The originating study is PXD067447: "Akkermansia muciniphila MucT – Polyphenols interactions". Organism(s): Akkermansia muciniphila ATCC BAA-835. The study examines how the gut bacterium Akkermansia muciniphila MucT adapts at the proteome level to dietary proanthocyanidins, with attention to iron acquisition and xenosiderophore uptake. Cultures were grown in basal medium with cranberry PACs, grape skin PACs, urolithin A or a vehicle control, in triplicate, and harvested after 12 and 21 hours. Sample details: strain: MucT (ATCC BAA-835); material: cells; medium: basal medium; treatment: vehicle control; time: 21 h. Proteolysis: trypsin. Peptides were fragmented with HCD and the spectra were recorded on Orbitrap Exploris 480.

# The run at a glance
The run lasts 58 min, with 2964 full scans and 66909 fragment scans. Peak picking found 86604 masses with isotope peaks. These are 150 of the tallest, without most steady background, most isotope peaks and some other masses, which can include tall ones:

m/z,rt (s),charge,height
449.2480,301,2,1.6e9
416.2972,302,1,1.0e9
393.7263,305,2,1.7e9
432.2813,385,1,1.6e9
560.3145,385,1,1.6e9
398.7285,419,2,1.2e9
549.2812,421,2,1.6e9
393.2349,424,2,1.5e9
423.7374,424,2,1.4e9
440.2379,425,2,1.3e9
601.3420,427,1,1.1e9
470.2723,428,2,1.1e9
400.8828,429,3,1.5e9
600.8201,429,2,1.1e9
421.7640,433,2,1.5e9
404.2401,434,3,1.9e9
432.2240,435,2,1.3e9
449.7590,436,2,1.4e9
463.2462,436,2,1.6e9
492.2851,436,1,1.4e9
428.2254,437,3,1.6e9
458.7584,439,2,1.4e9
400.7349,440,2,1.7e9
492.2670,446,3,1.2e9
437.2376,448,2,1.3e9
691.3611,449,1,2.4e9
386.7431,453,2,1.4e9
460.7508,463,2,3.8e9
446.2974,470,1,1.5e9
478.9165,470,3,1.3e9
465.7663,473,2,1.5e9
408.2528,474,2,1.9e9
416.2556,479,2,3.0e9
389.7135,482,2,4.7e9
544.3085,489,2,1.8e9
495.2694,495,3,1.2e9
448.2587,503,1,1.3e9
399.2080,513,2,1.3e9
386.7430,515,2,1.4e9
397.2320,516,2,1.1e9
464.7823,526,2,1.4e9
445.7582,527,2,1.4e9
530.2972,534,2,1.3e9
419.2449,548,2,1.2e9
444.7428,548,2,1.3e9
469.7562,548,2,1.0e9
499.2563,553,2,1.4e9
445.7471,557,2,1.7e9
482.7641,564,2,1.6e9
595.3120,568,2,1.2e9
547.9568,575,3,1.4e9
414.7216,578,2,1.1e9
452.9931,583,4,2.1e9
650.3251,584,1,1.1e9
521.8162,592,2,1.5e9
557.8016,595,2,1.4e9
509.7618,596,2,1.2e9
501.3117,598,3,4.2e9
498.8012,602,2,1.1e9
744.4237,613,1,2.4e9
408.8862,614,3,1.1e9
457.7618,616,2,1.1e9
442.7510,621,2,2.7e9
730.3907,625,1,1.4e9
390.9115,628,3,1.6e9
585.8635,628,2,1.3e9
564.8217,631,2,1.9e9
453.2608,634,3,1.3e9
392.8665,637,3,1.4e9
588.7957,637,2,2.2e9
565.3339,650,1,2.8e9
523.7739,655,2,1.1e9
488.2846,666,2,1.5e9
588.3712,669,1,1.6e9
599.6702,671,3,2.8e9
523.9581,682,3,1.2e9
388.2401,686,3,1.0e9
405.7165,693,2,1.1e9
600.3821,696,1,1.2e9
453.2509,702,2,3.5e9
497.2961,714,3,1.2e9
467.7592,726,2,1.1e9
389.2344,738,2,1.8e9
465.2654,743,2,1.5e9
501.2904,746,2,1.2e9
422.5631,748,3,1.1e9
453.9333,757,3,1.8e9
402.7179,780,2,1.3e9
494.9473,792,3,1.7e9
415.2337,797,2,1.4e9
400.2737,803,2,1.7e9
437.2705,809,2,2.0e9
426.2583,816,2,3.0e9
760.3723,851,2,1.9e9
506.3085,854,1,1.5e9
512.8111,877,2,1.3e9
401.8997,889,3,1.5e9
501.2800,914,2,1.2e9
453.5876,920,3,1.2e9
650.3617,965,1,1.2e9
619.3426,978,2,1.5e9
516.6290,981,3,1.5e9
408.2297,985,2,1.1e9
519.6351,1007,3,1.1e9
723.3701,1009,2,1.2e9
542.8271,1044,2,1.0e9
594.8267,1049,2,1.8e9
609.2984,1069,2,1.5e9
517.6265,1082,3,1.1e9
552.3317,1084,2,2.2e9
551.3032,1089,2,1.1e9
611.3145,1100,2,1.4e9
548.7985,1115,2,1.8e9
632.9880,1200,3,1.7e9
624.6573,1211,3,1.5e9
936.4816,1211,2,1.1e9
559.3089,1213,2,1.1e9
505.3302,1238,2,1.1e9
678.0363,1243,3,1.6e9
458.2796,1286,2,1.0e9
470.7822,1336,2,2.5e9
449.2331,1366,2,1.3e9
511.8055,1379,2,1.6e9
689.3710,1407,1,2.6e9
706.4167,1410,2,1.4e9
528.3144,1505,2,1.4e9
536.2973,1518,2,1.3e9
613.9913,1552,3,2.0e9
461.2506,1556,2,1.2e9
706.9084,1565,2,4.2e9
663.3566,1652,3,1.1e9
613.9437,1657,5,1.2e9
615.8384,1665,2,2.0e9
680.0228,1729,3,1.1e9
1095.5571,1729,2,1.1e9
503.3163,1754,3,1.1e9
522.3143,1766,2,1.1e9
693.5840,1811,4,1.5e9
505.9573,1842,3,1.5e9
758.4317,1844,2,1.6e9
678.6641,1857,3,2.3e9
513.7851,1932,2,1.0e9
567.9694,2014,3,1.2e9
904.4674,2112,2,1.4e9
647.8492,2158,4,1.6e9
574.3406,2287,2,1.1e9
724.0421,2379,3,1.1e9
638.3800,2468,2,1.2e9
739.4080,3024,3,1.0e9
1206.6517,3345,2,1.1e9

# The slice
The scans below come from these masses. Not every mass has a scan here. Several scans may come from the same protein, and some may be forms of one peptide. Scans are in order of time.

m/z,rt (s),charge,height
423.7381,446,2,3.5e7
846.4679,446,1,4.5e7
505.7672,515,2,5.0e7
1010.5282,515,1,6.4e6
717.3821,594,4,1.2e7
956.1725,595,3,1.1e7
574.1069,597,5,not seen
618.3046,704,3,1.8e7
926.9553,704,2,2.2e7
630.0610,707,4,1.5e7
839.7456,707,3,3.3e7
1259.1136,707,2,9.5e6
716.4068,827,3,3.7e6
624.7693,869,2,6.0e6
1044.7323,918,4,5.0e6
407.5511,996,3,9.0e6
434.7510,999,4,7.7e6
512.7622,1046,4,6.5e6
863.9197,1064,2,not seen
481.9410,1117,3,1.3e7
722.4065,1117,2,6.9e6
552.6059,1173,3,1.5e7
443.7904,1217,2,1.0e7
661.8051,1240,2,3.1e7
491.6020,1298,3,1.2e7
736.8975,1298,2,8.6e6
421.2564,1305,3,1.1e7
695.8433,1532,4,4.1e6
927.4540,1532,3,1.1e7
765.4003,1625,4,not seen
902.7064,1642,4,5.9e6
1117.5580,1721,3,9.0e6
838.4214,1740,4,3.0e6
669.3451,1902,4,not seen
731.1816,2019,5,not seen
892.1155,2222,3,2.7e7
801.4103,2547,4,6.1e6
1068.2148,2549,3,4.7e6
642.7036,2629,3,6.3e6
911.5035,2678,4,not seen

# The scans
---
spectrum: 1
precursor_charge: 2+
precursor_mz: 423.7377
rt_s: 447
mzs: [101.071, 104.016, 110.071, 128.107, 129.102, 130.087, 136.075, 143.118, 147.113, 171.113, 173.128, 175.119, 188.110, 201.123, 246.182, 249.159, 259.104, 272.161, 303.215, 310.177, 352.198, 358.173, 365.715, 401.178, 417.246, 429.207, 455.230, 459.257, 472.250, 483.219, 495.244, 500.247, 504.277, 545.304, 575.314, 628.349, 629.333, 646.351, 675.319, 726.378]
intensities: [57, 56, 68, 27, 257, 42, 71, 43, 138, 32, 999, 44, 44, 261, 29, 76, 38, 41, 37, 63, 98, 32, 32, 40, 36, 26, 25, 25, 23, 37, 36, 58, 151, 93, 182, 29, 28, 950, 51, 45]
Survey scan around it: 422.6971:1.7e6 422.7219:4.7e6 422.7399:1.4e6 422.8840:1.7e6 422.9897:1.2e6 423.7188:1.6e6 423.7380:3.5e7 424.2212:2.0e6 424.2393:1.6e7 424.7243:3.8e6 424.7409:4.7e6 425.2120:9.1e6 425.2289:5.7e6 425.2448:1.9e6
What it could be:
  TVAASGNVK 99%
Assigned peaks: y1-H2O = 129.10 | y1-NH3 = 130.09 | int. VA-CO = 143.12 | y1 = 147.11 | int. VA = 171.11 | a2 = 173.13 | b2 = 201.12 | y2 = 246.18 | int. SGN = 259.10 | b3 = 272.16 | int. SGNV = 358.17 | y4 = 417.25 | y5 = 504.28 | y6 = 575.31 | y7 = 646.35

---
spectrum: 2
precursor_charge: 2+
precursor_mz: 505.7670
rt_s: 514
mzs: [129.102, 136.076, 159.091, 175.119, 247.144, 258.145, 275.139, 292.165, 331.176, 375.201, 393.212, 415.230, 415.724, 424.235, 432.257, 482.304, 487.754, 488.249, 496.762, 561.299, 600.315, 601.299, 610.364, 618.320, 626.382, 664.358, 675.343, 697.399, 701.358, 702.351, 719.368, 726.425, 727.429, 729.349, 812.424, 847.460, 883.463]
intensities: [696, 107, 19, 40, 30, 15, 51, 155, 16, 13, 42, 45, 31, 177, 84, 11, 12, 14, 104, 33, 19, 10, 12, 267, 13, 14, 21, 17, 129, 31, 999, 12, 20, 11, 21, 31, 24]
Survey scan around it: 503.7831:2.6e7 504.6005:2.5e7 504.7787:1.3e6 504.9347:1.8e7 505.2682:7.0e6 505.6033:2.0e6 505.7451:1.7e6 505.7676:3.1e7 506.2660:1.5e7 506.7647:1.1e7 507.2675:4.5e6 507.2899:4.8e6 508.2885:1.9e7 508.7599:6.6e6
What it could be:
  YKTGEGSLR 99%
Assigned peaks: imm(Y) = 136.08 | y1 = 175.12 | int. GSL = 258.15 | b2-NH3 = 275.14 | b2 = 292.17 | b3-H2O = 375.20 | b3 = 393.21 | y4-NH3 = 415.23 | y8-NH3++ = 415.72 | y8++ = 424.24 | y4 = 432.26 | prec-H2O++ = 496.76 | y5 = 561.30 | y6-H2O = 600.32 | y6-NH3 = 601.30 | y6 = 618.32 | y7-H2O = 701.36 | y7 = 719.37 | y8 = 847.46

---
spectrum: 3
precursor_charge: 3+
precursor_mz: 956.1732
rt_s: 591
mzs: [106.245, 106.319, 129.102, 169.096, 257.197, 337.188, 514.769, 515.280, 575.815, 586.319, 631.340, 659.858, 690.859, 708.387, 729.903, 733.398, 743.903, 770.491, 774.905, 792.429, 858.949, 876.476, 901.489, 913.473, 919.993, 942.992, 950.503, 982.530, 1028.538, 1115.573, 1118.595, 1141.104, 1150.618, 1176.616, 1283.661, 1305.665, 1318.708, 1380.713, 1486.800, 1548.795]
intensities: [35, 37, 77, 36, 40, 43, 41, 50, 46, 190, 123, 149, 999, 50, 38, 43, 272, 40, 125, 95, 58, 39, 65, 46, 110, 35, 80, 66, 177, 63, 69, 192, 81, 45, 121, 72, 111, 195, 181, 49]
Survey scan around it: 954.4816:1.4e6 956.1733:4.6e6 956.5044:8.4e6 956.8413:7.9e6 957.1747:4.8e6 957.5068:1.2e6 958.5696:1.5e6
What it could be:
  KKEEAPGNKPAPAPAPPASPQTAPASSAAK 90%
Assigned peaks: b2++ = 129.10 | int. AP = 169.10 | b2 = 257.20 | int. PAPA = 337.19 | y11++ = 514.77 | b4 = 515.28 | b11++ = 575.82 | b5 = 586.32 | y7 = 631.34 | b13++ = 659.86 | y15++ = 690.86 | b14++ = 708.39 | b15++ = 743.90 | y17++ = 774.91 | b16++ = 792.43 | y19++ = 858.95 | b18++ = 876.48 | y10-H2O = 913.47 | b19++ = 919.99 | y21++ = 942.99 | prec-NH3+++ = 950.50 | b9 = 982.53 | y11 = 1028.54 | y12 = 1115.57 | b23++ = 1118.60 | y25++ = 1141.10 | b11 = 1150.62 | y26++ = 1176.62 | y14 = 1283.66 | y28++ = 1305.67 | b13 = 1318.71 | y15 = 1380.71 | b15 = 1486.80 | y17 = 1548.80

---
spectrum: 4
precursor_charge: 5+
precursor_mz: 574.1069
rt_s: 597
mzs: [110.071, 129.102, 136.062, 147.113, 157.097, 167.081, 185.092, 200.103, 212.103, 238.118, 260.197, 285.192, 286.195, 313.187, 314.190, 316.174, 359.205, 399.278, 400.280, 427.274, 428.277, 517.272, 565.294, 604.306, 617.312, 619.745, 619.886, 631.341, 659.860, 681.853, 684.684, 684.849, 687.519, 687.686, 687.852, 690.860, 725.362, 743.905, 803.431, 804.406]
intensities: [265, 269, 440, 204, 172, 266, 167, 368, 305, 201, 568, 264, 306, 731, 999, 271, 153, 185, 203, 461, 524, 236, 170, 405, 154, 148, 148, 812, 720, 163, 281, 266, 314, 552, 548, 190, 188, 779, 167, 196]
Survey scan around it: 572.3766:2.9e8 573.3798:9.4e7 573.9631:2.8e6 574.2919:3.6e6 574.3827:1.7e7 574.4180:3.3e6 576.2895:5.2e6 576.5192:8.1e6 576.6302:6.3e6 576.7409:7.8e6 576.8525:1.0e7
Same neutral mass as scan 3, in a different charge state and at about the same time. Shared peaks include scan 3's b2++, b13++, b15++, y7 and y15++.
What it could be:
  KKEEAPGNKPAPAPAPPASPQTAPASSAAK 60%
Assigned peaks: b2++ = 129.10 | y1 = 147.11 | y7++ = 316.17 | y7 = 631.34 | b13++ = 659.86 | y15-H2O++ = 681.85 | y15++ = 690.86 | b15++ = 743.91 | y9 = 803.43

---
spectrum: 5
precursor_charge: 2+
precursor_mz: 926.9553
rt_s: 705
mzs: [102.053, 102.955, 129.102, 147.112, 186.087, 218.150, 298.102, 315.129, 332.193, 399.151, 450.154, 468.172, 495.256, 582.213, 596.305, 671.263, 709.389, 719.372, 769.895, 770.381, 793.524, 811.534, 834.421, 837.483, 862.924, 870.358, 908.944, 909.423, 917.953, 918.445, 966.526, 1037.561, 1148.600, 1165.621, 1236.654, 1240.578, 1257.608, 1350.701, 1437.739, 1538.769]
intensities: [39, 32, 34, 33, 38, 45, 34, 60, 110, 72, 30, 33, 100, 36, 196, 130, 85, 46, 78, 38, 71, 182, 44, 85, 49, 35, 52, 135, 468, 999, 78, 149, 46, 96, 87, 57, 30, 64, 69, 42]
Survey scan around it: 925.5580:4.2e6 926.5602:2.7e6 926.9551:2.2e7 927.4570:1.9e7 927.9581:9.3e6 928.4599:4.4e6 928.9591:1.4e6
What it could be:
  QGETSNAQAEKITYNAK 99%
Assigned peaks: y1-H2O = 129.10 | y1 = 147.11 | b2 = 186.09 | y2 = 218.15 | b3-NH3 = 298.10 | b3 = 315.13 | y3 = 332.19 | b4-NH3 = 399.15 | y4 = 495.26 | y5 = 596.31 | b7-NH3 = 671.26 | y6 = 709.39 | y13++ = 719.37 | y14++ = 769.90 | y15++ = 834.42 | y7 = 837.48 | y16++ = 862.92 | b9-NH3 = 870.36 | prec-H2O++ = 917.95 | prec-NH3++ = 918.45 | y8 = 966.53 | y9 = 1037.56 | y10-NH3 = 1148.60 | y10 = 1165.62 | y11 = 1236.65 | b12-NH3 = 1240.58 | b12 = 1257.61 | y12 = 1350.70 | y13 = 1437.74 | y14 = 1538.77

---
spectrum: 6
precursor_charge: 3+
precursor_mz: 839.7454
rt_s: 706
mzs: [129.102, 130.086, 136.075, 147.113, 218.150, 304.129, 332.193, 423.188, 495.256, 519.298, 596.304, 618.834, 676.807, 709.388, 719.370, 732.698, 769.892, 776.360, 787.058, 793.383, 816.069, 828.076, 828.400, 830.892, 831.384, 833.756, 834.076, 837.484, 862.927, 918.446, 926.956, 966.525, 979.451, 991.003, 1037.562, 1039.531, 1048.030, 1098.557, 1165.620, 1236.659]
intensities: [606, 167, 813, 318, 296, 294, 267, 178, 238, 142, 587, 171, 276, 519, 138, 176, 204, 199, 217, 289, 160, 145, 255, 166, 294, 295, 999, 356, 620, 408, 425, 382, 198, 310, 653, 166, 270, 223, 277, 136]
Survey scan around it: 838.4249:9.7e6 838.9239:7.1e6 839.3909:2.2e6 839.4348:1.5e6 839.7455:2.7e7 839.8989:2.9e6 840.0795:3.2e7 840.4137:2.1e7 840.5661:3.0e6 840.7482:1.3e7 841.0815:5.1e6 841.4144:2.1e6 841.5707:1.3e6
Relative to scan 5, the neutral mass is about 664.32 Da heavier. Shared peaks include scan 5's y7, y8, y9, y10, y11, y13++, y14++ and y16++. Moved by the same mass: that scan's b3 to 979.45 (b9 here).
What it could be:
  ASYTNKQGETSNAQAEKITYNAK 99%
Assigned peaks: y1-H2O = 129.10 | y1-NH3 = 130.09 | imm(Y) = 136.08 | y1 = 147.11 | y2 = 218.15 | b3-H2O = 304.13 | y3 = 332.19 | b4 = 423.19 | y4 = 495.26 | y5 = 596.30 | y11++ = 618.83 | b13++ = 676.81 | y6 = 709.39 | y13++ = 719.37 | y20+++ = 732.70 | y14++ = 769.89 | b15++ = 776.36 | y21+++ = 787.06 | b7 = 793.38 | y22+++ = 816.07 | prec-NH3+++ = 834.08 | y7 = 837.48 | y16++ = 862.93 | y17-NH3++ = 918.45 | y17++ = 926.96 | y8 = 966.53 | b9 = 979.45 | y18++ = 991.00 | y9 = 1037.56 | y19++ = 1048.03 | y20++ = 1098.56 | y10 = 1165.62 | y11 = 1236.66

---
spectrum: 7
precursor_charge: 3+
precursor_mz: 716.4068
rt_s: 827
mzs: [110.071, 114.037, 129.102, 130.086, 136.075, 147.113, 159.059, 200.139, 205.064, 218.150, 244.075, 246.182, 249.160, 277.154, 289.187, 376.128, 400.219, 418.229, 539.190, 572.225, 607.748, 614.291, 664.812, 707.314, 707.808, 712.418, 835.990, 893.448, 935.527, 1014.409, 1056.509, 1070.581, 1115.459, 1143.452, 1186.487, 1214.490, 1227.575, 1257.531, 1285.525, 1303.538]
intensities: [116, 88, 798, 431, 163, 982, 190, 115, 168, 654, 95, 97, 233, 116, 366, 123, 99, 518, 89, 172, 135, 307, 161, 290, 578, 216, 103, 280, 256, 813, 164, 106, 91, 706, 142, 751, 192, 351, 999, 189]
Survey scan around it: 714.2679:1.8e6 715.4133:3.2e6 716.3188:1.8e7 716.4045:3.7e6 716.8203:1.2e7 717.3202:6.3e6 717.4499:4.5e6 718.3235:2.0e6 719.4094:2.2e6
What it could be:
  IYAEFVPKKPGDKKPSDVK selected as M+1 85%
Assigned peaks: y1-H2O = 129.10 | y1-NH3 = 130.09 | imm(Y) = 136.08 | y1 = 147.11 | y2 = 246.18 | a2 = 249.16 | b2 = 277.15 | y13++ = 712.42 | y17++ = 935.53 | y10 = 1070.58

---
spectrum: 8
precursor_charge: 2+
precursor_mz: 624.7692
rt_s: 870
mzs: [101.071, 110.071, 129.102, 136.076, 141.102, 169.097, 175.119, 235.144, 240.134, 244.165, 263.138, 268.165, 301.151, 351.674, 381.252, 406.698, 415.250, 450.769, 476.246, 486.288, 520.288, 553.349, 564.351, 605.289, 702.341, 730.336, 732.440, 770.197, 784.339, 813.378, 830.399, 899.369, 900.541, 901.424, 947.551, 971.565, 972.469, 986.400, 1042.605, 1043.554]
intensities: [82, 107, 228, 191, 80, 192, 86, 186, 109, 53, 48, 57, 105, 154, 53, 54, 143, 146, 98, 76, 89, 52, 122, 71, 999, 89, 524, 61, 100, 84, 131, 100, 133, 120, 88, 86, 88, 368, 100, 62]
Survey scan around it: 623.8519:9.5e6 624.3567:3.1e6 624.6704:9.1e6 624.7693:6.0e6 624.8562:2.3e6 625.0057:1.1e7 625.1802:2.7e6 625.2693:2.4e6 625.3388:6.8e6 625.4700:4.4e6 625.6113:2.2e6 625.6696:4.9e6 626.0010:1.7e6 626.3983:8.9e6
What it could be:
  VYSN[Deamidated]GNMYGSR 75%
Assigned peaks: imm(Y) = 136.08 | y1 = 175.12 | a2 = 235.14 | b2 = 263.14 | y7 = 784.34 | y8 = 899.37 | y9 = 986.40

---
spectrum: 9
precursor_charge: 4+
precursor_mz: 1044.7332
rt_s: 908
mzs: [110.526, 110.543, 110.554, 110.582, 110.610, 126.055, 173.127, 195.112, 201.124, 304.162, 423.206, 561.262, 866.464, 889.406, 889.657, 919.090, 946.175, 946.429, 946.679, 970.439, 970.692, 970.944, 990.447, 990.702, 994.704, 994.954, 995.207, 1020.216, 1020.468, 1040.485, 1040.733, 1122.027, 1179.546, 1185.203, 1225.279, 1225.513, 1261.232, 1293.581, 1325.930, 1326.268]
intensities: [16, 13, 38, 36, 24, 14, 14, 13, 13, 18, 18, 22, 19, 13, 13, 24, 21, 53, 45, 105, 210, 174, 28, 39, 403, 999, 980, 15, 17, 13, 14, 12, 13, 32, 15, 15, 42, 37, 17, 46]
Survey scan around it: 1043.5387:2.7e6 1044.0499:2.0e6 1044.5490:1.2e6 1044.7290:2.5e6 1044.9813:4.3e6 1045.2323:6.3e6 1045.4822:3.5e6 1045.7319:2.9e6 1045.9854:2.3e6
What it could be: no confident match

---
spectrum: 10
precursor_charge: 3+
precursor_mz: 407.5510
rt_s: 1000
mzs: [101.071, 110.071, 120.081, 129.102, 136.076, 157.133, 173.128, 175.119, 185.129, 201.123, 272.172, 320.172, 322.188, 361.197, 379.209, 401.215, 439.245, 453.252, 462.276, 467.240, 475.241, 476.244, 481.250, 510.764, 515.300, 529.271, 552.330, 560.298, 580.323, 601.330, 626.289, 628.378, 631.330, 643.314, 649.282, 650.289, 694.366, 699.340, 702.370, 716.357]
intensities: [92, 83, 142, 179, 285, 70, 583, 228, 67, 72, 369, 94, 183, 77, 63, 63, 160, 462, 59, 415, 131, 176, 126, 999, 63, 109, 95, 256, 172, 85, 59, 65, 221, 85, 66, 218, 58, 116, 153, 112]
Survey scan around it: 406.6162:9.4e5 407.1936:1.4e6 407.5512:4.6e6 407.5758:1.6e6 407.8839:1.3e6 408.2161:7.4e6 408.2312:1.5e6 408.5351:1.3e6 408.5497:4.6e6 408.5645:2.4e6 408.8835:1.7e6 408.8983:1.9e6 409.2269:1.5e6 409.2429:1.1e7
What it could be:
  TVDGRIQEFR 99%
Assigned peaks: imm(Q) = 101.07 | imm(F) = 120.08 | a2 = 173.13 | y1 = 175.12 | b2 = 201.12 | y2 = 322.19 | y7++ = 453.25 | y8++ = 510.76 | b5 = 529.27 | y9++ = 560.30

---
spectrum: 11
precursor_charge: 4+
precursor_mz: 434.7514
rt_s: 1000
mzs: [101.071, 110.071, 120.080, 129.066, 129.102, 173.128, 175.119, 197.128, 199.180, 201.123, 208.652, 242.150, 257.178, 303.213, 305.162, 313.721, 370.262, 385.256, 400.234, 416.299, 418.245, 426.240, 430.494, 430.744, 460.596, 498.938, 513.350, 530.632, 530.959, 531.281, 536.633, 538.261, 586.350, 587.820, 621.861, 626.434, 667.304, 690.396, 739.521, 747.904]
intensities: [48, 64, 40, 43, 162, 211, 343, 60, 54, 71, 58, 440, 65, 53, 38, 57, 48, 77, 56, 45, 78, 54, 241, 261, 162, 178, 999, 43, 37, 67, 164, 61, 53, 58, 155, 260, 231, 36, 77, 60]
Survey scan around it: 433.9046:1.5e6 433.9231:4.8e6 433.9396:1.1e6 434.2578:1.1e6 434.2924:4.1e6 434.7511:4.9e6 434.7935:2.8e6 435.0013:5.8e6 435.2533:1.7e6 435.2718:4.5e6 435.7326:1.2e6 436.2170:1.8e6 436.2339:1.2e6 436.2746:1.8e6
What it could be:
  KIDHAERVIEELKR 99%
Assigned peaks: imm(H) = 110.07 | y1 = 175.12 | y3++ = 208.65 | y2 = 303.21 | y3 = 416.30 | prec-NH3++++ = 430.49 | prec-NH3++++ M+1 = 430.74 | y11+++ = 460.60 | y12+++ = 498.94 | y13+++ = 536.63 | y10++ = 621.86 | y11++ = 690.40 | y12++ = 747.90
Probably mixed in: GALLPLRK (2+), giving b2 = 129.07 | b3 = 242.15 | y4 = 513.35 | y5 = 626.43 | y6 = 739.52

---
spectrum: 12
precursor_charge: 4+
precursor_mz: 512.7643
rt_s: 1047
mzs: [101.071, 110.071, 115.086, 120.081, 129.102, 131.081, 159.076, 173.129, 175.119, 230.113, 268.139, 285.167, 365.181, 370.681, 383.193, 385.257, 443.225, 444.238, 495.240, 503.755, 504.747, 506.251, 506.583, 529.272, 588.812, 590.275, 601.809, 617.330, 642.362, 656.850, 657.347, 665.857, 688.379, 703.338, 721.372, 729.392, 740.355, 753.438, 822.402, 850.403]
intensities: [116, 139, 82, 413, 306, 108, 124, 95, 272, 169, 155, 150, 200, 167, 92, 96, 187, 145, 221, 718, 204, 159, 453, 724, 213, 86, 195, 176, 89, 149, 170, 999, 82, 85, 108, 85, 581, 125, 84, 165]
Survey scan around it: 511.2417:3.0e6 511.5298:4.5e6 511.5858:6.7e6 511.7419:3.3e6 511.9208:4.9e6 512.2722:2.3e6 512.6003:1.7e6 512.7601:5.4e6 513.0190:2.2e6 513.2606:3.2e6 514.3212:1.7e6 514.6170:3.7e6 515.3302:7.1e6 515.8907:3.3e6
What it could be:
  TQVNFQPGTLASRDRETK 90%
Assigned peaks: imm(Q) = 101.07 | imm(F) = 120.08 | y1-H2O = 129.10 | b2 = 230.11 | b4 = 443.23 | y12+++ = 444.24 | y11++ = 617.33 | y12-H2O++ = 656.85 | y12-NH3++ = 657.35 | y12++ = 665.86 | y13-NH3++ = 721.37

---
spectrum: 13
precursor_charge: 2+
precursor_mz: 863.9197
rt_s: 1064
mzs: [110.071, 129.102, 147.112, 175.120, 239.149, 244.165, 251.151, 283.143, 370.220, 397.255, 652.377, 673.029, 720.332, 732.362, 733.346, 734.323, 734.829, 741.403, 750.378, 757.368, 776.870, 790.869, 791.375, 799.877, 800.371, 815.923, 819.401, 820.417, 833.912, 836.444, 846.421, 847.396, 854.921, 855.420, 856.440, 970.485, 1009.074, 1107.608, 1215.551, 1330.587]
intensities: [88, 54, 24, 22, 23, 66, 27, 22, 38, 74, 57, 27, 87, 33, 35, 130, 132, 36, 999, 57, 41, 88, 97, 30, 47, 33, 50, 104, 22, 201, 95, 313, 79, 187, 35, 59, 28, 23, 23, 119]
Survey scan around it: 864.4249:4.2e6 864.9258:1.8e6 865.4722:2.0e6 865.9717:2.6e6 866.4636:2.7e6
What it could be:
  VRNPGLSMDC[Propionamide]ADHLK 40%
Assigned peaks: imm(H) = 110.07 | y1-H2O = 129.10 | y1 = 147.11 | b2-NH3 = 239.15 | b3 = 370.22 | y3 = 397.26 | b13++ = 734.32 | b13++ M+1 = 734.83 | y6 = 757.37 | b14++ = 790.87 | b14++ M+1 = 791.38 | prec-H2O++ = 854.92 | prec-NH3++ = 855.42 | b9 = 970.49 | b11 = 1215.55 | b12 = 1330.59

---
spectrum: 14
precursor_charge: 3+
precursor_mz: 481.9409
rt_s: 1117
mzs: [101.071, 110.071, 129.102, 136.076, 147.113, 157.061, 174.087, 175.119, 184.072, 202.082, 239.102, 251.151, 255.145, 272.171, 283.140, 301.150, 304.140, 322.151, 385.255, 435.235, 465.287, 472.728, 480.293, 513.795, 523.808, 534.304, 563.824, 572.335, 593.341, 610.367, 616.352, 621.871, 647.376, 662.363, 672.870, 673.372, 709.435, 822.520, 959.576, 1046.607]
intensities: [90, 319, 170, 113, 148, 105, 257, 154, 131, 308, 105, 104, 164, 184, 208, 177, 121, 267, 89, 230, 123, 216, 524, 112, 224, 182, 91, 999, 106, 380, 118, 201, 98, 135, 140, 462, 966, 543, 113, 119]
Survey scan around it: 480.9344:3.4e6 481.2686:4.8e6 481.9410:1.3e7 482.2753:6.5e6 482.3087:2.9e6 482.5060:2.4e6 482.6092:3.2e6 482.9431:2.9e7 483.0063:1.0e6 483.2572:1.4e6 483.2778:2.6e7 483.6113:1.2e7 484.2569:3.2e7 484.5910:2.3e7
What it could be:
  NSVPSHIVQPLPR 99%
Assigned peaks: imm(Q) = 101.07 | imm(H) = 110.07 | a2 = 174.09 | y1 = 175.12 | b2-H2O = 184.07 | b2 = 202.08 | int. HI = 251.15 | y2-NH3 = 255.15 | y2 = 272.17 | b3-H2O = 283.14 | b3 = 301.15 | int. PSH-H2O = 304.14 | int. PSH = 322.15 | y3 = 385.26 | int. PSHI = 435.24 | y4-NH3 = 465.29 | y8++ = 480.29 | y9++ = 523.81 | int. PSHIV = 534.30 | y10-NH3++ = 563.82 | y10++ = 572.34 | y5-NH3 = 593.34 | y5 = 610.37 | y11++ = 621.87 | int. PSHIVQ = 662.36 | y6 = 709.44 | y7 = 822.52 | y8 = 959.58 | y9 = 1046.61

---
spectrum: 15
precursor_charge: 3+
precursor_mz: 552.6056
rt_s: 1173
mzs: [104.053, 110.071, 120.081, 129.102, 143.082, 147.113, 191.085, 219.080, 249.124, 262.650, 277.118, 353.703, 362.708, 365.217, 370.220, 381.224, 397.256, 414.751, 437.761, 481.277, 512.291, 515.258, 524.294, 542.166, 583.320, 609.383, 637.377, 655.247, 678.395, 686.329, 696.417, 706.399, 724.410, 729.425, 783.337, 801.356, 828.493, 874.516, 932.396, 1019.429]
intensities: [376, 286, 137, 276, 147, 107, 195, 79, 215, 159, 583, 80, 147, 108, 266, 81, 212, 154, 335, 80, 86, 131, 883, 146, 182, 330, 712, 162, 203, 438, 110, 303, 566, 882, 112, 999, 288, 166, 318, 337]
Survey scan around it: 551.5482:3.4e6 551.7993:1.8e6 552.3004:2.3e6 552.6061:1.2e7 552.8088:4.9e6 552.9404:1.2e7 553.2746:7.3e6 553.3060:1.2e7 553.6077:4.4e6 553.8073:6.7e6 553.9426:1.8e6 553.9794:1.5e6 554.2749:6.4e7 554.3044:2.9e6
What it could be:
  VRNPGLSMDCADHLK 99%
Assigned peaks: imm(M) = 104.05 | imm(H) = 110.07 | b2-NH3++ = 120.08 | y1-H2O = 129.10 | y1 = 147.11 | int. SM-CO = 191.09 | int. SM = 219.08 | b5++ = 262.65 | b7-H2O++ = 353.70 | b7++ = 362.71 | b3 = 370.22 | y3 = 397.26 | b5 = 524.29 | y5 = 583.32 | a6 = 609.38 | b6 = 637.38 | y6 = 686.33 | a7 = 696.42 | b7-H2O = 706.40 | b7 = 724.41 | y7 = 801.36 | y8 = 932.40 | y9 = 1019.43

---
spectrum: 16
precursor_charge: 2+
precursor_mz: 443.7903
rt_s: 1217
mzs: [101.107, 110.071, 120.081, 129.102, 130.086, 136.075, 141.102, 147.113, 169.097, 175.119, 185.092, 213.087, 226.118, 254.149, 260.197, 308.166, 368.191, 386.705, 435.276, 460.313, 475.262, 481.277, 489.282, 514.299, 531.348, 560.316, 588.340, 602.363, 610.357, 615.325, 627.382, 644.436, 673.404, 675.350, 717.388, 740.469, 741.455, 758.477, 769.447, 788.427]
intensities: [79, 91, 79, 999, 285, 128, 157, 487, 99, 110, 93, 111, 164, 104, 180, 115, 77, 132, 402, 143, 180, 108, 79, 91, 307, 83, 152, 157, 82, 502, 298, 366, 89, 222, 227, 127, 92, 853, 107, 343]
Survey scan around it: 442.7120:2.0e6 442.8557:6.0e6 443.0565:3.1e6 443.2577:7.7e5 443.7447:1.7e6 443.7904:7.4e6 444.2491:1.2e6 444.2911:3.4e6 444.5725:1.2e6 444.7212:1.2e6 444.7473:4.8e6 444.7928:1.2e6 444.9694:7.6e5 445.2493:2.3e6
What it could be:
  KNLASLLK 99%
Assigned peaks: a1 = 101.11 | y1-H2O = 129.10 | y1-NH3 = 130.09 | y1 = 147.11 | b2-NH3 = 226.12 | y2 = 260.20 | prec-NH3++ = 435.28 | y4 = 460.31 | b5 = 514.30 | y5 = 531.35 | b6-NH3 = 610.36 | b6 = 627.38 | y6 = 644.44 | b7 = 740.47 | y7-NH3 = 741.46 | y7 = 758.48

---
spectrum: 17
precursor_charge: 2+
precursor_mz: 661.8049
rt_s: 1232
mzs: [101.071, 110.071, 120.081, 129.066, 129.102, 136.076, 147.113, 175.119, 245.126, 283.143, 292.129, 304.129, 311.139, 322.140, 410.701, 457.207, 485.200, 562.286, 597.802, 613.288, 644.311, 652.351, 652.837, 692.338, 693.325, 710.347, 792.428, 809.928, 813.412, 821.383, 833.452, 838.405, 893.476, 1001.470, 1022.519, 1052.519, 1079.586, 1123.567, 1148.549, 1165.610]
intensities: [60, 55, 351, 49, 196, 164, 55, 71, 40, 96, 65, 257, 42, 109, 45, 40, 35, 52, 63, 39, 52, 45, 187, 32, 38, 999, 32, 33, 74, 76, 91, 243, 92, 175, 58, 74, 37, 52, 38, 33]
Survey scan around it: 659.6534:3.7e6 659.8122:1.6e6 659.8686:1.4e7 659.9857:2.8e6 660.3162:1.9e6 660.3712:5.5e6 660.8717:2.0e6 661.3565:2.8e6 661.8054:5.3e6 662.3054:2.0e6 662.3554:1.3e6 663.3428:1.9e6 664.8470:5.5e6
What it could be:
  SSFYQPSTSYR 99%
Assigned peaks: imm(Q) = 101.07 | imm(F) = 120.08 | imm(Y) = 136.08 | y1 = 175.12 | int. FY-CO = 283.14 | int. YQ = 292.13 | b3-H2O = 304.13 | int. FY = 311.14 | b3 = 322.14 | y7-H2O++ = 410.70 | a4 = 457.21 | b4 = 485.20 | y5 = 613.29 | y6-H2O = 692.34 | y6-NH3 = 693.33 | y6 = 710.35 | y7-NH3 = 821.38 | y7 = 838.41 | y8 = 1001.47

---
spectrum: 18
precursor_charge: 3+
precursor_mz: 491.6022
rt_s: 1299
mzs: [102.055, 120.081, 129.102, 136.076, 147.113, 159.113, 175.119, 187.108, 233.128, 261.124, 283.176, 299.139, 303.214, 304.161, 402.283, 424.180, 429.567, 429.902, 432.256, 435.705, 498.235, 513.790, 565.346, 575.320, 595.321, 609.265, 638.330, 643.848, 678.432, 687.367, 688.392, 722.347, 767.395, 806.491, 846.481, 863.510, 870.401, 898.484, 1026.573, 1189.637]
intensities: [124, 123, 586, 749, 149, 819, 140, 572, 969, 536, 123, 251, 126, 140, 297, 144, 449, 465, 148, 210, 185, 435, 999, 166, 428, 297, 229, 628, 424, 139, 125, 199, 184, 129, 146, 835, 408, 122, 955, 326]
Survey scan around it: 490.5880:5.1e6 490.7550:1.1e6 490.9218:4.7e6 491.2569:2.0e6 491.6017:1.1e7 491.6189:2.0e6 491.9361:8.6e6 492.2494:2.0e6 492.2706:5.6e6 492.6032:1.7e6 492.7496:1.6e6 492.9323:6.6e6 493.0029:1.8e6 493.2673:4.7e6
What it could be:
  VSPYYGQIYVRK 99%
Assigned peaks: y1-H2O = 129.10 | imm(Y) = 136.08 | y1 = 147.11 | a2 = 159.11 | b2 = 187.11 | int. PY-CO = 233.13 | int. PY = 261.12 | y4++ = 283.18 | y2 = 303.21 | y3 = 402.28 | y10+++ = 429.57 | y10+++ M+1 = 429.90 | y7++ = 432.26 | y8++ = 513.79 | y4 = 565.35 | y9++ = 595.32 | int. PYYGQ = 609.27 | y10++ = 643.85 | y5 = 678.43 | y11++ = 687.37 | int. PYYGQI = 722.35 | y6 = 806.49 | y7-NH3 = 846.48 | y7 = 863.51 | y8 = 1026.57 | y9 = 1189.64

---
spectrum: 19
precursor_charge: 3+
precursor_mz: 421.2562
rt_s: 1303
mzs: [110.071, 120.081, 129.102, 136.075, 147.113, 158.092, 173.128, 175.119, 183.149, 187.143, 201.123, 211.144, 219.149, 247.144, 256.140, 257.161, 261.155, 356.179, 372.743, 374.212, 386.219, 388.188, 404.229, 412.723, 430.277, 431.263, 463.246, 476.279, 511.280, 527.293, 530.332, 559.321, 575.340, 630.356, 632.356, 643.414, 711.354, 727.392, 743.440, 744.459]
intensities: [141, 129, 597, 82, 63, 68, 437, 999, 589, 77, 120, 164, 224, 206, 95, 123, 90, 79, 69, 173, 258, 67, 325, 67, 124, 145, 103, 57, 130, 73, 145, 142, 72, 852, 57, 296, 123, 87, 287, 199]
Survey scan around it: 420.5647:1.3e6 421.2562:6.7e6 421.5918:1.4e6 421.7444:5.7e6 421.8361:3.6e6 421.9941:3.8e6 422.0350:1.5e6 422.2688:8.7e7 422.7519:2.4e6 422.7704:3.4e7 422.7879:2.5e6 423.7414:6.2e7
What it could be: unidentified

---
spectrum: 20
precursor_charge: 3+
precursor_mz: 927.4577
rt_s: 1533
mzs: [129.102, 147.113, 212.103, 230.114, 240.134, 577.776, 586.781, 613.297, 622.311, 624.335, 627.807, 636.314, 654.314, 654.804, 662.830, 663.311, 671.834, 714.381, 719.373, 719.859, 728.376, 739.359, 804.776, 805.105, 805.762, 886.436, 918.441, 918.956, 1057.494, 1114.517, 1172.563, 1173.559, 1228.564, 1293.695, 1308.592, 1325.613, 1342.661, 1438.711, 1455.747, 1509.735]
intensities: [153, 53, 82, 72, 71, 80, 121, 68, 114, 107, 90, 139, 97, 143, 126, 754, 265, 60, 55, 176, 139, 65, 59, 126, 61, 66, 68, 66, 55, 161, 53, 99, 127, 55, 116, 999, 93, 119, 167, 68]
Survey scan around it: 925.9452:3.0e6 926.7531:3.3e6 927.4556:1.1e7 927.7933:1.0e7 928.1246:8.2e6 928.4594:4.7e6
What it could be:
  EKGKEENQTQVALPNGGNFDYNSIK 90%
Assigned peaks: y1-H2O = 129.10 | y1 = 147.11 | int. PN = 212.10 | int. QT = 230.11 | b2-H2O = 240.13 | b10-H2O++ = 577.78 | b10++ = 586.78 | y5 = 624.34 | b11-NH3++ = 627.81 | b11++ = 636.31 | y12-NH3++ = 654.80 | b12-H2O++ = 662.83 | y12++ = 663.31 | b12++ = 671.83 | b13-H2O++ = 719.37 | y13++ = 719.86 | b13++ = 728.38 | y6 = 739.36 | y7 = 886.44 | y9 = 1057.49 | y10 = 1114.52 | b10 = 1172.56 | y11 = 1228.56 | y12-NH3 = 1308.59 | y12 = 1325.61 | b12 = 1342.66 | y13 = 1438.71 | b13 = 1455.75 | y14 = 1509.74

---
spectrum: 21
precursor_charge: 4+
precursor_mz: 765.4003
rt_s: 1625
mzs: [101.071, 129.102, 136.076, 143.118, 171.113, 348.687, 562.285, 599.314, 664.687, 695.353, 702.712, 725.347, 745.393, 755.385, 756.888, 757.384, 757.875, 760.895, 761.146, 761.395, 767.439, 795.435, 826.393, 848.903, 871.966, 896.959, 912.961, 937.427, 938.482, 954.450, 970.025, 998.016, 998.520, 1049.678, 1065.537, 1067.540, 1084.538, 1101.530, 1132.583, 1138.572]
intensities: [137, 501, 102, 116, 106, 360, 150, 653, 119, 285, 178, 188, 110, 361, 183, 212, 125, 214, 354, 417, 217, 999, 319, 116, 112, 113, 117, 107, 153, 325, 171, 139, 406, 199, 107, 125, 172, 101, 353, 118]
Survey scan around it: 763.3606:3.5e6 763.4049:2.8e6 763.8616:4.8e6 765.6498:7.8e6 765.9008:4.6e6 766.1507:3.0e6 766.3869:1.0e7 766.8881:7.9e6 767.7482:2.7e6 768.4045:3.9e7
What it could be:
  ERELAPVPTAGLKEDGEKAIQTYSAQEK 90%
Assigned peaks: imm(Q) = 101.07 | y1-H2O = 129.10 | imm(Y) = 136.08 | int. GL-CO = 143.12 | int. GL = 171.11 | b6++ = 348.69 | y5 = 562.29 | b5 = 599.31 | b19+++ = 664.69 | y6 = 725.35 | y21+++ = 755.39 | prec-H2O++++ = 760.90 | prec-NH3++++ = 761.15 | prec-NH3++++ M+1 = 761.40 | a7 = 767.44 | b7 = 795.44 | y7 = 826.39 | y15++ = 848.90 | b17++ = 896.96 | y16++ = 912.96 | y8-NH3 = 937.43 | y8 = 954.45 | y18++ = 998.02 | y9 = 1067.54 | y21++ = 1132.58 | y10 = 1138.57

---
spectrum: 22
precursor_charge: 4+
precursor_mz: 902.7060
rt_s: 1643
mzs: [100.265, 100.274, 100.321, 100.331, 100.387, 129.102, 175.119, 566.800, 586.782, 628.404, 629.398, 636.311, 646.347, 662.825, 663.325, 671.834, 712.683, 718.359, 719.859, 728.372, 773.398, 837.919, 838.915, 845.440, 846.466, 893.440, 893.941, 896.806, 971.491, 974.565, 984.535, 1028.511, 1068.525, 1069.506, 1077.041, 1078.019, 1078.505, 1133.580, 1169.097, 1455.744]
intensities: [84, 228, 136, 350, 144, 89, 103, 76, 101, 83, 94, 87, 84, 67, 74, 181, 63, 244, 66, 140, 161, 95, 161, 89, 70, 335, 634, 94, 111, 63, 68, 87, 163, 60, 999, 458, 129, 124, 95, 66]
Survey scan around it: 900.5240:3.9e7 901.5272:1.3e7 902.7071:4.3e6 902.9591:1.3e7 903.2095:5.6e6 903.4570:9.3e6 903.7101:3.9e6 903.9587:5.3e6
Against scan 20, this peptide measures about 827.44 Da heavier. Shared peaks include that scan's b10++, b11++, b12++, b13 and b13++. Moved by the same mass, divided by the ion's charge: scan 20's y1 to 974.57 (y10 here), y12++ to 1077.04 (y21++ here), y13++ to 1133.58 (y22++ here).
What it could be:
  EKGKEENQTQVALPNGGNFDYNSIKTVAASGNVK 90%
Assigned peaks: y1-H2O = 129.10 | b10++ = 586.78 | b11++ = 636.31 | y7 = 646.35 | b12-H2O++ = 662.83 | b12-NH3++ = 663.33 | b12++ = 671.83 | y21+++ = 718.36 | b13-NH3++ = 719.86 | b13++ = 728.37 | y9 = 846.47 | y19++ = 971.49 | y10 = 974.57 | y20++ = 1028.51 | y21-NH3++ = 1068.53 | y21++ = 1077.04 | y22++ = 1133.58 | y23++ = 1169.10 | b13 = 1455.74

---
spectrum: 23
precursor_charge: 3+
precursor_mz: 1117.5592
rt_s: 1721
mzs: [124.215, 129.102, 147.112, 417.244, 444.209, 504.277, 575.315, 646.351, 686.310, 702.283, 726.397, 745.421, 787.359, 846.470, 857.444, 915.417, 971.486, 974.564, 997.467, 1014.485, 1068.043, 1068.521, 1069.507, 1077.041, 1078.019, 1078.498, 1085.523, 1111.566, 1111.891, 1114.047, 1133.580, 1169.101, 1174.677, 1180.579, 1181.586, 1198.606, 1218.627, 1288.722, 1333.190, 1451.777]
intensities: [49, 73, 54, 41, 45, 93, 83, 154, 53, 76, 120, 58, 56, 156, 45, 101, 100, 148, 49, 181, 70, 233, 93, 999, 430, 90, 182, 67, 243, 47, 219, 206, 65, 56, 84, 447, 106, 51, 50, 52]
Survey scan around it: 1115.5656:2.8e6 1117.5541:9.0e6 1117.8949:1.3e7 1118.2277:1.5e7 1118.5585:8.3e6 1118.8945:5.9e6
Compared with scan 22, this peptide measures about 257.14 Da lighter. Shared peaks include scan 22's y7, y9, y10, y19++, y21++, y22++ and y23++. Moved by the same mass: scan 22's b13 to 1198.61 (b11 here).
What it could be:
  GKEENQTQVALPNGGNFDYNSIKTVAASGNVK 99%
Assigned peaks: y1-H2O = 129.10 | y1 = 147.11 | y4 = 417.24 | b4 = 444.21 | y5 = 504.28 | y6 = 575.32 | y7 = 646.35 | b6 = 686.31 | y14++ = 726.40 | y8 = 745.42 | b7 = 787.36 | y9 = 846.47 | y16++ = 857.44 | b8 = 915.42 | y19++ = 971.49 | y10 = 974.56 | b9-NH3 = 997.47 | b9 = 1014.49 | y21-NH3++ = 1068.52 | y21++ = 1077.04 | b10 = 1085.52 | prec-H2O+++ = 1111.57 | prec-NH3+++ = 1111.89 | y22++ = 1133.58 | y23++ = 1169.10 | y12 = 1174.68 | b11-NH3 = 1181.59 | b11 = 1198.61 | y24++ = 1218.63 | y13 = 1288.72 | y26++ = 1333.19 | y14 = 1451.78

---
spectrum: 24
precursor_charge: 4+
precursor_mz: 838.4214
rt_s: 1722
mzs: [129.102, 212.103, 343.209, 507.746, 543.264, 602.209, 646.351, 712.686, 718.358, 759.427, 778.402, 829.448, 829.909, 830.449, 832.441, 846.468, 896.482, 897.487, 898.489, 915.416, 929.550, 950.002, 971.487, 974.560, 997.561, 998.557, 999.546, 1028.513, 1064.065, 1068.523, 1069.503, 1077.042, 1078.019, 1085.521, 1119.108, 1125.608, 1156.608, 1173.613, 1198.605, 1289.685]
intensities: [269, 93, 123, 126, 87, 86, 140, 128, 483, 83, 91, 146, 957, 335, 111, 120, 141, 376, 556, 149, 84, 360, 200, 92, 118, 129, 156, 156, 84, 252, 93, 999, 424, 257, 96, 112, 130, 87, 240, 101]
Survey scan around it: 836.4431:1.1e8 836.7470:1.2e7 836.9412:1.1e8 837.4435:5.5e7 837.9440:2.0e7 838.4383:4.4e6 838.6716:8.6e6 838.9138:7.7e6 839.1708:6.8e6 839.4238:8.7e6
The same neutral mass as scan 23, in a different charge state and at about the same time. The peaks in common include scan 23's b8, b10, b11, y7, y9, y10, y19++ and y21++.
What it could be:
  GKEENQTQVALPNGGNFDYNSIKTVAASGNVK 90%
Assigned peaks: y1-H2O = 129.10 | b9++ = 507.75 | b10++ = 543.26 | y7 = 646.35 | y21+++ = 718.36 | y9-NH3 = 829.45 | y9 = 846.47 | b8 = 915.42 | y19++ = 971.49 | y10 = 974.56 | y20++ = 1028.51 | y21-NH3++ = 1068.52 | y21++ = 1077.04 | b10 = 1085.52 | b11 = 1198.61

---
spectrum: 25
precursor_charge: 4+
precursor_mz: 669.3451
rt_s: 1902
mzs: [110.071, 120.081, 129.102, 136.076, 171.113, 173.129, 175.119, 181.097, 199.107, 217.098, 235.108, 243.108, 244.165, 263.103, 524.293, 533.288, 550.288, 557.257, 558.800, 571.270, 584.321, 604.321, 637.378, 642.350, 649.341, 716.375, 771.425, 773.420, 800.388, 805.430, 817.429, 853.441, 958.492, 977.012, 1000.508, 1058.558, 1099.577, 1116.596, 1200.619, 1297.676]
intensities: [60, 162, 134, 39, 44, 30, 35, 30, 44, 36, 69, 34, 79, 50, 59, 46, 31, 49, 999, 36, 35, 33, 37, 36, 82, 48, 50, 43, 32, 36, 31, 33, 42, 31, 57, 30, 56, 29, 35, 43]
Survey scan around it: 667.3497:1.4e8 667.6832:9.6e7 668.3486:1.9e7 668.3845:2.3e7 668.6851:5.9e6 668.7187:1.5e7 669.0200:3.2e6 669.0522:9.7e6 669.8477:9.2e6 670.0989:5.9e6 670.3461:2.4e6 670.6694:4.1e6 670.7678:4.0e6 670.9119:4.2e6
What it could be:
  VRNPGLSMDC[Propionamide]ADHLKIYAEFVPK 25%
Assigned peaks: imm(H) = 110.07 | b2-NH3++ = 120.08 | y1-H2O = 129.10 | imm(Y) = 136.08 | y2 = 244.17 | b5 = 524.29 | b6 = 637.38 | y7 = 853.44

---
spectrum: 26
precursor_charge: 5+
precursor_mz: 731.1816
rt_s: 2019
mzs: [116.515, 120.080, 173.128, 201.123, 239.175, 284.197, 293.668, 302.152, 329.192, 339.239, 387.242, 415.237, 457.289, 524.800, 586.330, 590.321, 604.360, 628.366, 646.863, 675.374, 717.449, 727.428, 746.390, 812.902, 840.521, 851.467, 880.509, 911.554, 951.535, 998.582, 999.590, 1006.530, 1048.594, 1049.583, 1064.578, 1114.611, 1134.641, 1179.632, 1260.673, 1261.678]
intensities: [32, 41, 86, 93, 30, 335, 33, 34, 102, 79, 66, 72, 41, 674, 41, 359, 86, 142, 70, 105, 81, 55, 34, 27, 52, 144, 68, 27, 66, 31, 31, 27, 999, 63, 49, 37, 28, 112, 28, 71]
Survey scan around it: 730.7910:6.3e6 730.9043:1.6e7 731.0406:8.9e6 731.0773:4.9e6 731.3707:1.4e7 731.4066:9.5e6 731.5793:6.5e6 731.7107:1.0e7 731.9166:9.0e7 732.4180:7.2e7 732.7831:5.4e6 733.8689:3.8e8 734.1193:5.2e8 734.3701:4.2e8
What it could be:
  GFNLHQWEDLLAPKPPPAPKPESGGTAETPADKR 60%
Assigned peaks: imm(F) = 120.08 | y5++ = 293.67 | y5 = 586.33 | b20+++ = 746.39 | b18++ = 1006.53
Probably mixed in: IGIMPAYIFKPGR (2+), giving b3 = 284.20 | y3 = 329.19 | b4 = 415.24 | y4 = 457.29 | y5 = 604.36 | y7 = 880.51 | y8 = 951.54 | y9 = 1048.59 | b10 = 1134.64 | y10 = 1179.63

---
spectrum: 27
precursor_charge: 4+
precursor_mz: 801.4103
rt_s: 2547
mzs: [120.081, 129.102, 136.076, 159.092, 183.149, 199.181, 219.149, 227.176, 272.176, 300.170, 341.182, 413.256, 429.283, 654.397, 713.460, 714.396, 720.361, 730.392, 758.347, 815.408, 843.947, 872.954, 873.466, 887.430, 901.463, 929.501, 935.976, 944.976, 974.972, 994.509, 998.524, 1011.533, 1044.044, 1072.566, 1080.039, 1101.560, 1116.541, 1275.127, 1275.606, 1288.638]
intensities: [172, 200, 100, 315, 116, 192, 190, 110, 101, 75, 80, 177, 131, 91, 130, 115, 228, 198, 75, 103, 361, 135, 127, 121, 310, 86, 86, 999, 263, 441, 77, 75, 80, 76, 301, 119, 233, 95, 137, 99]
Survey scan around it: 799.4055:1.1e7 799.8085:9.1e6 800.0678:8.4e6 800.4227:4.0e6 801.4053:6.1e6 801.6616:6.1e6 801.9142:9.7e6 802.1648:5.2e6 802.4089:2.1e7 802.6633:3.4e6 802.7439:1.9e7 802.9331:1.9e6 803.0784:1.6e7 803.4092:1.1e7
What it could be:
  LLWLQSEMDVVSDGSDGDRLAAMPDKILK 90%
Assigned peaks: y1-H2O = 129.10 | imm(W) = 159.09 | a2 = 199.18 | b2 = 227.18 | int. LW-CO = 272.18 | int. LW = 300.17 | int. PDK = 341.18 | b3 = 413.26 | b5 = 654.40 | y6 = 713.46 | y16++ = 843.95 | y17++ = 901.46 | y18-H2O++ = 935.98 | y18++ = 944.98 | y19++ = 994.51 | y20++ = 1044.04 | y21++ = 1101.56 | b9 = 1116.54 | y24++ = 1275.13

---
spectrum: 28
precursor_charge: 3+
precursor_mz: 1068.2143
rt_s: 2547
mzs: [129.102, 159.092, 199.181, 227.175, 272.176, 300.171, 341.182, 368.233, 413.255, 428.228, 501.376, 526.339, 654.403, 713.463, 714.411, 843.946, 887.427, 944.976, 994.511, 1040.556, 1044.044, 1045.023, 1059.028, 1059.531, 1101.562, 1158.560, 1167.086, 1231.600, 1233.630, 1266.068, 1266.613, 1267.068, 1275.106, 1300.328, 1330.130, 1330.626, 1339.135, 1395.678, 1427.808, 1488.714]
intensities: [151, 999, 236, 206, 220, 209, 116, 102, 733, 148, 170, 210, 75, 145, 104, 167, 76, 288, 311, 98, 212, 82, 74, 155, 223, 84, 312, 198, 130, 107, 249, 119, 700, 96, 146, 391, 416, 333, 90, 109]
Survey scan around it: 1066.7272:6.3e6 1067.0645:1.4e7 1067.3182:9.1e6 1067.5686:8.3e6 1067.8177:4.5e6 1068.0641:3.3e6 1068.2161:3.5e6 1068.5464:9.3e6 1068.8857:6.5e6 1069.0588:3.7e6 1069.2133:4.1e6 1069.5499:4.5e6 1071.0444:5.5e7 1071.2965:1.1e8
Same neutral mass as scan 27, at another charge and at about the same time. Recurring here: scan 27's b5, y6, y16++, y18++, y19++, y20++, y21++ and y24++.
What it could be:
  LLWLQSEMDVVSDGSDGDRLAAMPDKILK 99%
Assigned peaks: y1-H2O = 129.10 | imm(W) = 159.09 | a2 = 199.18 | b2 = 227.18 | int. LW-CO = 272.18 | int. LW = 300.17 | int. PDK = 341.18 | b3 = 413.26 | int. WLQ = 428.23 | y4 = 501.38 | b4 = 526.34 | b5 = 654.40 | y6 = 713.46 | y13++ = 714.41 | y16++ = 843.95 | y18++ = 944.98 | y19++ = 994.51 | y20++ = 1044.04 | y21++ = 1101.56 | y22-NH3++ = 1158.56 | y22++ = 1167.09 | y23++ = 1231.60 | y24-NH3++ = 1266.61 | y24++ = 1275.11 | y25-H2O++ = 1330.13 | y25-NH3++ = 1330.63 | y25++ = 1339.14 | y26++ = 1395.68 | y13 = 1427.81 | y27++ = 1488.71

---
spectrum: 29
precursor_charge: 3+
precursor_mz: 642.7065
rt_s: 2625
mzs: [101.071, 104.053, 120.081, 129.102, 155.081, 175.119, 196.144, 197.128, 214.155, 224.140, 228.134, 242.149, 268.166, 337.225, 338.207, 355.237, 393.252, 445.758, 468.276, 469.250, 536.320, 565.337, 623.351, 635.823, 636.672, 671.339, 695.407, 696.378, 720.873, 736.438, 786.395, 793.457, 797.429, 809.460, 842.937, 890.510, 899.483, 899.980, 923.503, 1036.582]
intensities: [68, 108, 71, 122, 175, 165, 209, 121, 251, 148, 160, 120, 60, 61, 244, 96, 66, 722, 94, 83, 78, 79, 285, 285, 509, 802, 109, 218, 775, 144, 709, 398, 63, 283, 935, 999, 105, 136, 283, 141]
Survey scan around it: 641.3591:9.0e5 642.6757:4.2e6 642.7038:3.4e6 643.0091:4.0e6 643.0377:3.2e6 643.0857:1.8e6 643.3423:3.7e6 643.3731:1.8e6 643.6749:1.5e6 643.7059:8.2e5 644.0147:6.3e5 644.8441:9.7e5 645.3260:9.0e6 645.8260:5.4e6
What it could be:
  LNPKLEPMLPGLSTLFR 90%
Assigned peaks: imm(M) = 104.05 | imm(F) = 120.08 | y1 = 175.12 | b2 = 228.13 | int. LPG = 268.17 | y8++ = 445.76 | y4 = 536.32 | int. PKLEP = 565.34 | y5 = 623.35 | b6 = 695.41 | int. PKLEPM = 696.38 | y6 = 736.44 | y7 = 793.46 | y8 = 890.51 | b8 = 923.50 | b9 = 1036.58

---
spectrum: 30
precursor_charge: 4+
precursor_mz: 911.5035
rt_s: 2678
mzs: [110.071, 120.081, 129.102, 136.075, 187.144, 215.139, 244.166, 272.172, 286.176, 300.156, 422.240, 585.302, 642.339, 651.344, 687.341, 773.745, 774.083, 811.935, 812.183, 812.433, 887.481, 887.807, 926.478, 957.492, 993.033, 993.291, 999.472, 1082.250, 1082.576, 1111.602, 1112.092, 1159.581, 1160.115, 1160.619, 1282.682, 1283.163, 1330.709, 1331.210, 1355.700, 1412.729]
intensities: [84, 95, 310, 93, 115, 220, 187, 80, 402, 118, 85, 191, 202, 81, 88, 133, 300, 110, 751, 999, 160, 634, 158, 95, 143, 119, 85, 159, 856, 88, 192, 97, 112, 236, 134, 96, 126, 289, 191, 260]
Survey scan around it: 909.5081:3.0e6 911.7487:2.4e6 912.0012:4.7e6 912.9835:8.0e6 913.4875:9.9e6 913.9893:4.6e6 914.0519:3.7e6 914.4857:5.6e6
What it could be:
  TIALPPVQYPPFPPVLPTRPAEGAMTHIYELAR 60%
Assigned peaks: imm(H) = 110.07 | imm(F) = 120.08 | imm(Y) = 136.08 | a2 = 187.14 | b2 = 215.14 | b3 = 286.18 | int. PPVQ = 422.24 | int. PPVQY = 585.30 | y5 = 651.34 | y12-NH3++ = 687.34 | y21+++ = 773.75 | y21+++ M+1 = 774.08 | y24+++ = 887.48 | y29+++ = 1082.25 | y20++ = 1111.60 | y21++ = 1160.12 | b11-NH3 = 1160.62 | y24++ = 1330.71 | y24++ M+1 = 1331.21

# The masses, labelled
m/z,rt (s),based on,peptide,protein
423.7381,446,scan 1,TVAASGNVK,Organic solvent tolerance-like N-terminal domain-containing protein (B2UPY0)
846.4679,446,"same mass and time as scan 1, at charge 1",TVAASGNVK,Organic solvent tolerance-like N-terminal domain-containing protein (B2UPY0)
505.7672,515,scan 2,YKTGEGSLR,Uncharacterized protein (B2UMZ7)
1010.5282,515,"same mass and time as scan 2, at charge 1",YKTGEGSLR,Uncharacterized protein (B2UMZ7)
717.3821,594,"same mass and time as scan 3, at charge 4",KKEEAPGNKPAPAPAPPASPQTAPASSAAK,Uncharacterized protein (B2UMZ7)
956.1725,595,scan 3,KKEEAPGNKPAPAPAPPASPQTAPASSAAK,Uncharacterized protein (B2UMZ7)
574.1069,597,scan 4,KKEEAPGNKPAPAPAPPASPQTAPASSAAK (uncertain),"Uncharacterized protein (B2UMZ7), if the peptide is right"
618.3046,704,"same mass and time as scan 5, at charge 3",QGETSNAQAEKITYNAK,Organic solvent tolerance-like N-terminal domain-containing protein (B2UPY0)
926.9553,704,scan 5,QGETSNAQAEKITYNAK,Organic solvent tolerance-like N-terminal domain-containing protein (B2UPY0)
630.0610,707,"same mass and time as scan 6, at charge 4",ASYTNKQGETSNAQAEKITYNAK,Organic solvent tolerance-like N-terminal domain-containing protein (B2UPY0)
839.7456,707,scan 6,ASYTNKQGETSNAQAEKITYNAK,Organic solvent tolerance-like N-terminal domain-containing protein (B2UPY0)
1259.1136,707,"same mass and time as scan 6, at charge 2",ASYTNKQGETSNAQAEKITYNAK,Organic solvent tolerance-like N-terminal domain-containing protein (B2UPY0)
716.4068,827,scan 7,IYAEFVPKKPGDKKPSDVK selected as M+1,Organic solvent tolerance-like N-terminal domain-containing protein (B2UPY0)
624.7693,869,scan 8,VYSN[Deamidated]GNMYGSR (uncertain),"Organic solvent tolerance-like N-terminal domain-containing protein (B2UPY0), if the peptide is right"
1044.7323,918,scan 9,unassigned,-
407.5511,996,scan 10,TVDGRIQEFR,Organic solvent tolerance-like N-terminal domain-containing protein (B2UPY0)
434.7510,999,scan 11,KIDHAERVIEELKR,Uncharacterized protein (B2UMZ7)
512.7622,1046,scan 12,TQVNFQPGTLASRDRETK,Uncharacterized protein (B2UMZ7)
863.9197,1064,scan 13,VRNPGLSMDC[Propionamide]ADHLK (only a guess),"Organic solvent tolerance-like N-terminal domain-containing protein (B2UPY0), if the peptide is right"
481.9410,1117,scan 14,NSVPSHIVQPLPR,Organic solvent tolerance-like N-terminal domain-containing protein (B2UPY0)
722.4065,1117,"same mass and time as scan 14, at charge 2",NSVPSHIVQPLPR,Organic solvent tolerance-like N-terminal domain-containing protein (B2UPY0)
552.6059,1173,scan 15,VRNPGLSMDCADHLK,Organic solvent tolerance-like N-terminal domain-containing protein (B2UPY0)
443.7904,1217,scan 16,KNLASLLK,Uncharacterized protein (B2UMZ7)
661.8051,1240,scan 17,SSFYQPSTSYR,Uncharacterized protein (B2UMZ7)
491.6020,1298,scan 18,VSPYYGQIYVRK,Uncharacterized protein (B2UMZ7)
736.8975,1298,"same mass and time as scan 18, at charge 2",VSPYYGQIYVRK,Uncharacterized protein (B2UMZ7)
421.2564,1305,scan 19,unassigned,-
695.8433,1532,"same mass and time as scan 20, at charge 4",EKGKEENQTQVALPNGGNFDYNSIK,Organic solvent tolerance-like N-terminal domain-containing protein (B2UPY0)
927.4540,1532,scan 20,EKGKEENQTQVALPNGGNFDYNSIK,Organic solvent tolerance-like N-terminal domain-containing protein (B2UPY0)
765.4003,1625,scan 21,ERELAPVPTAGLKEDGEKAIQTYSAQEK,Organic solvent tolerance-like N-terminal domain-containing protein (B2UPY0)
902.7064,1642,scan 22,EKGKEENQTQVALPNGGNFDYNSIKTVAASGNVK,Organic solvent tolerance-like N-terminal domain-containing protein (B2UPY0)
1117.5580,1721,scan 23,GKEENQTQVALPNGGNFDYNSIKTVAASGNVK,Organic solvent tolerance-like N-terminal domain-containing protein (B2UPY0)
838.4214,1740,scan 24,GKEENQTQVALPNGGNFDYNSIKTVAASGNVK,Organic solvent tolerance-like N-terminal domain-containing protein (B2UPY0)
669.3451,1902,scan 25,VRNPGLSMDC[Propionamide]ADHLKIYAEFVPK (only a guess),"Organic solvent tolerance-like N-terminal domain-containing protein (B2UPY0), if the peptide is right"
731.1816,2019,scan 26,GFNLHQWEDLLAPKPPPAPKPESGGTAETPADKR (uncertain),"Uncharacterized protein (B2UMZ7), if the peptide is right"
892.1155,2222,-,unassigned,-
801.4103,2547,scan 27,LLWLQSEMDVVSDGSDGDRLAAMPDKILK,Uncharacterized protein (B2UMZ7)
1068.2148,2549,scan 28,LLWLQSEMDVVSDGSDGDRLAAMPDKILK,Uncharacterized protein (B2UMZ7)
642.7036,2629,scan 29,LNPKLEPMLPGLSTLFR,Uncharacterized protein (B2UMZ7)
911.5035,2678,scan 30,TIALPPVQYPPFPPVLPTRPAEGAMTHIYELAR (uncertain),"Uncharacterized protein (B2UMZ7), if the peptide is right"

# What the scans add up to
- Scans 1, 5, 6, 7, 10, 14, 15, 20, 21, 22, 23 and 24: 11 peptides of Organic solvent tolerance-like N-terminal domain-containing protein (Amuc_0678, B2UPY0). These scans cover residues 21-33, 62-99, 163-196 and 198-254 of its 319 residues. Scans 8, 13 and 25 may belong here too.
- Scans 2, 3, 11, 12, 16, 17, 18, 27, 28 and 29: 9 peptides of Uncharacterized protein (Amuc_0364, B2UMZ7). These scans cover residues 136-153, 179-195, 199-210, 216-223, 248-287, 327-340, 393-401 and 494-523 of its 526 residues. Scans 4, 26 and 30 may belong here too.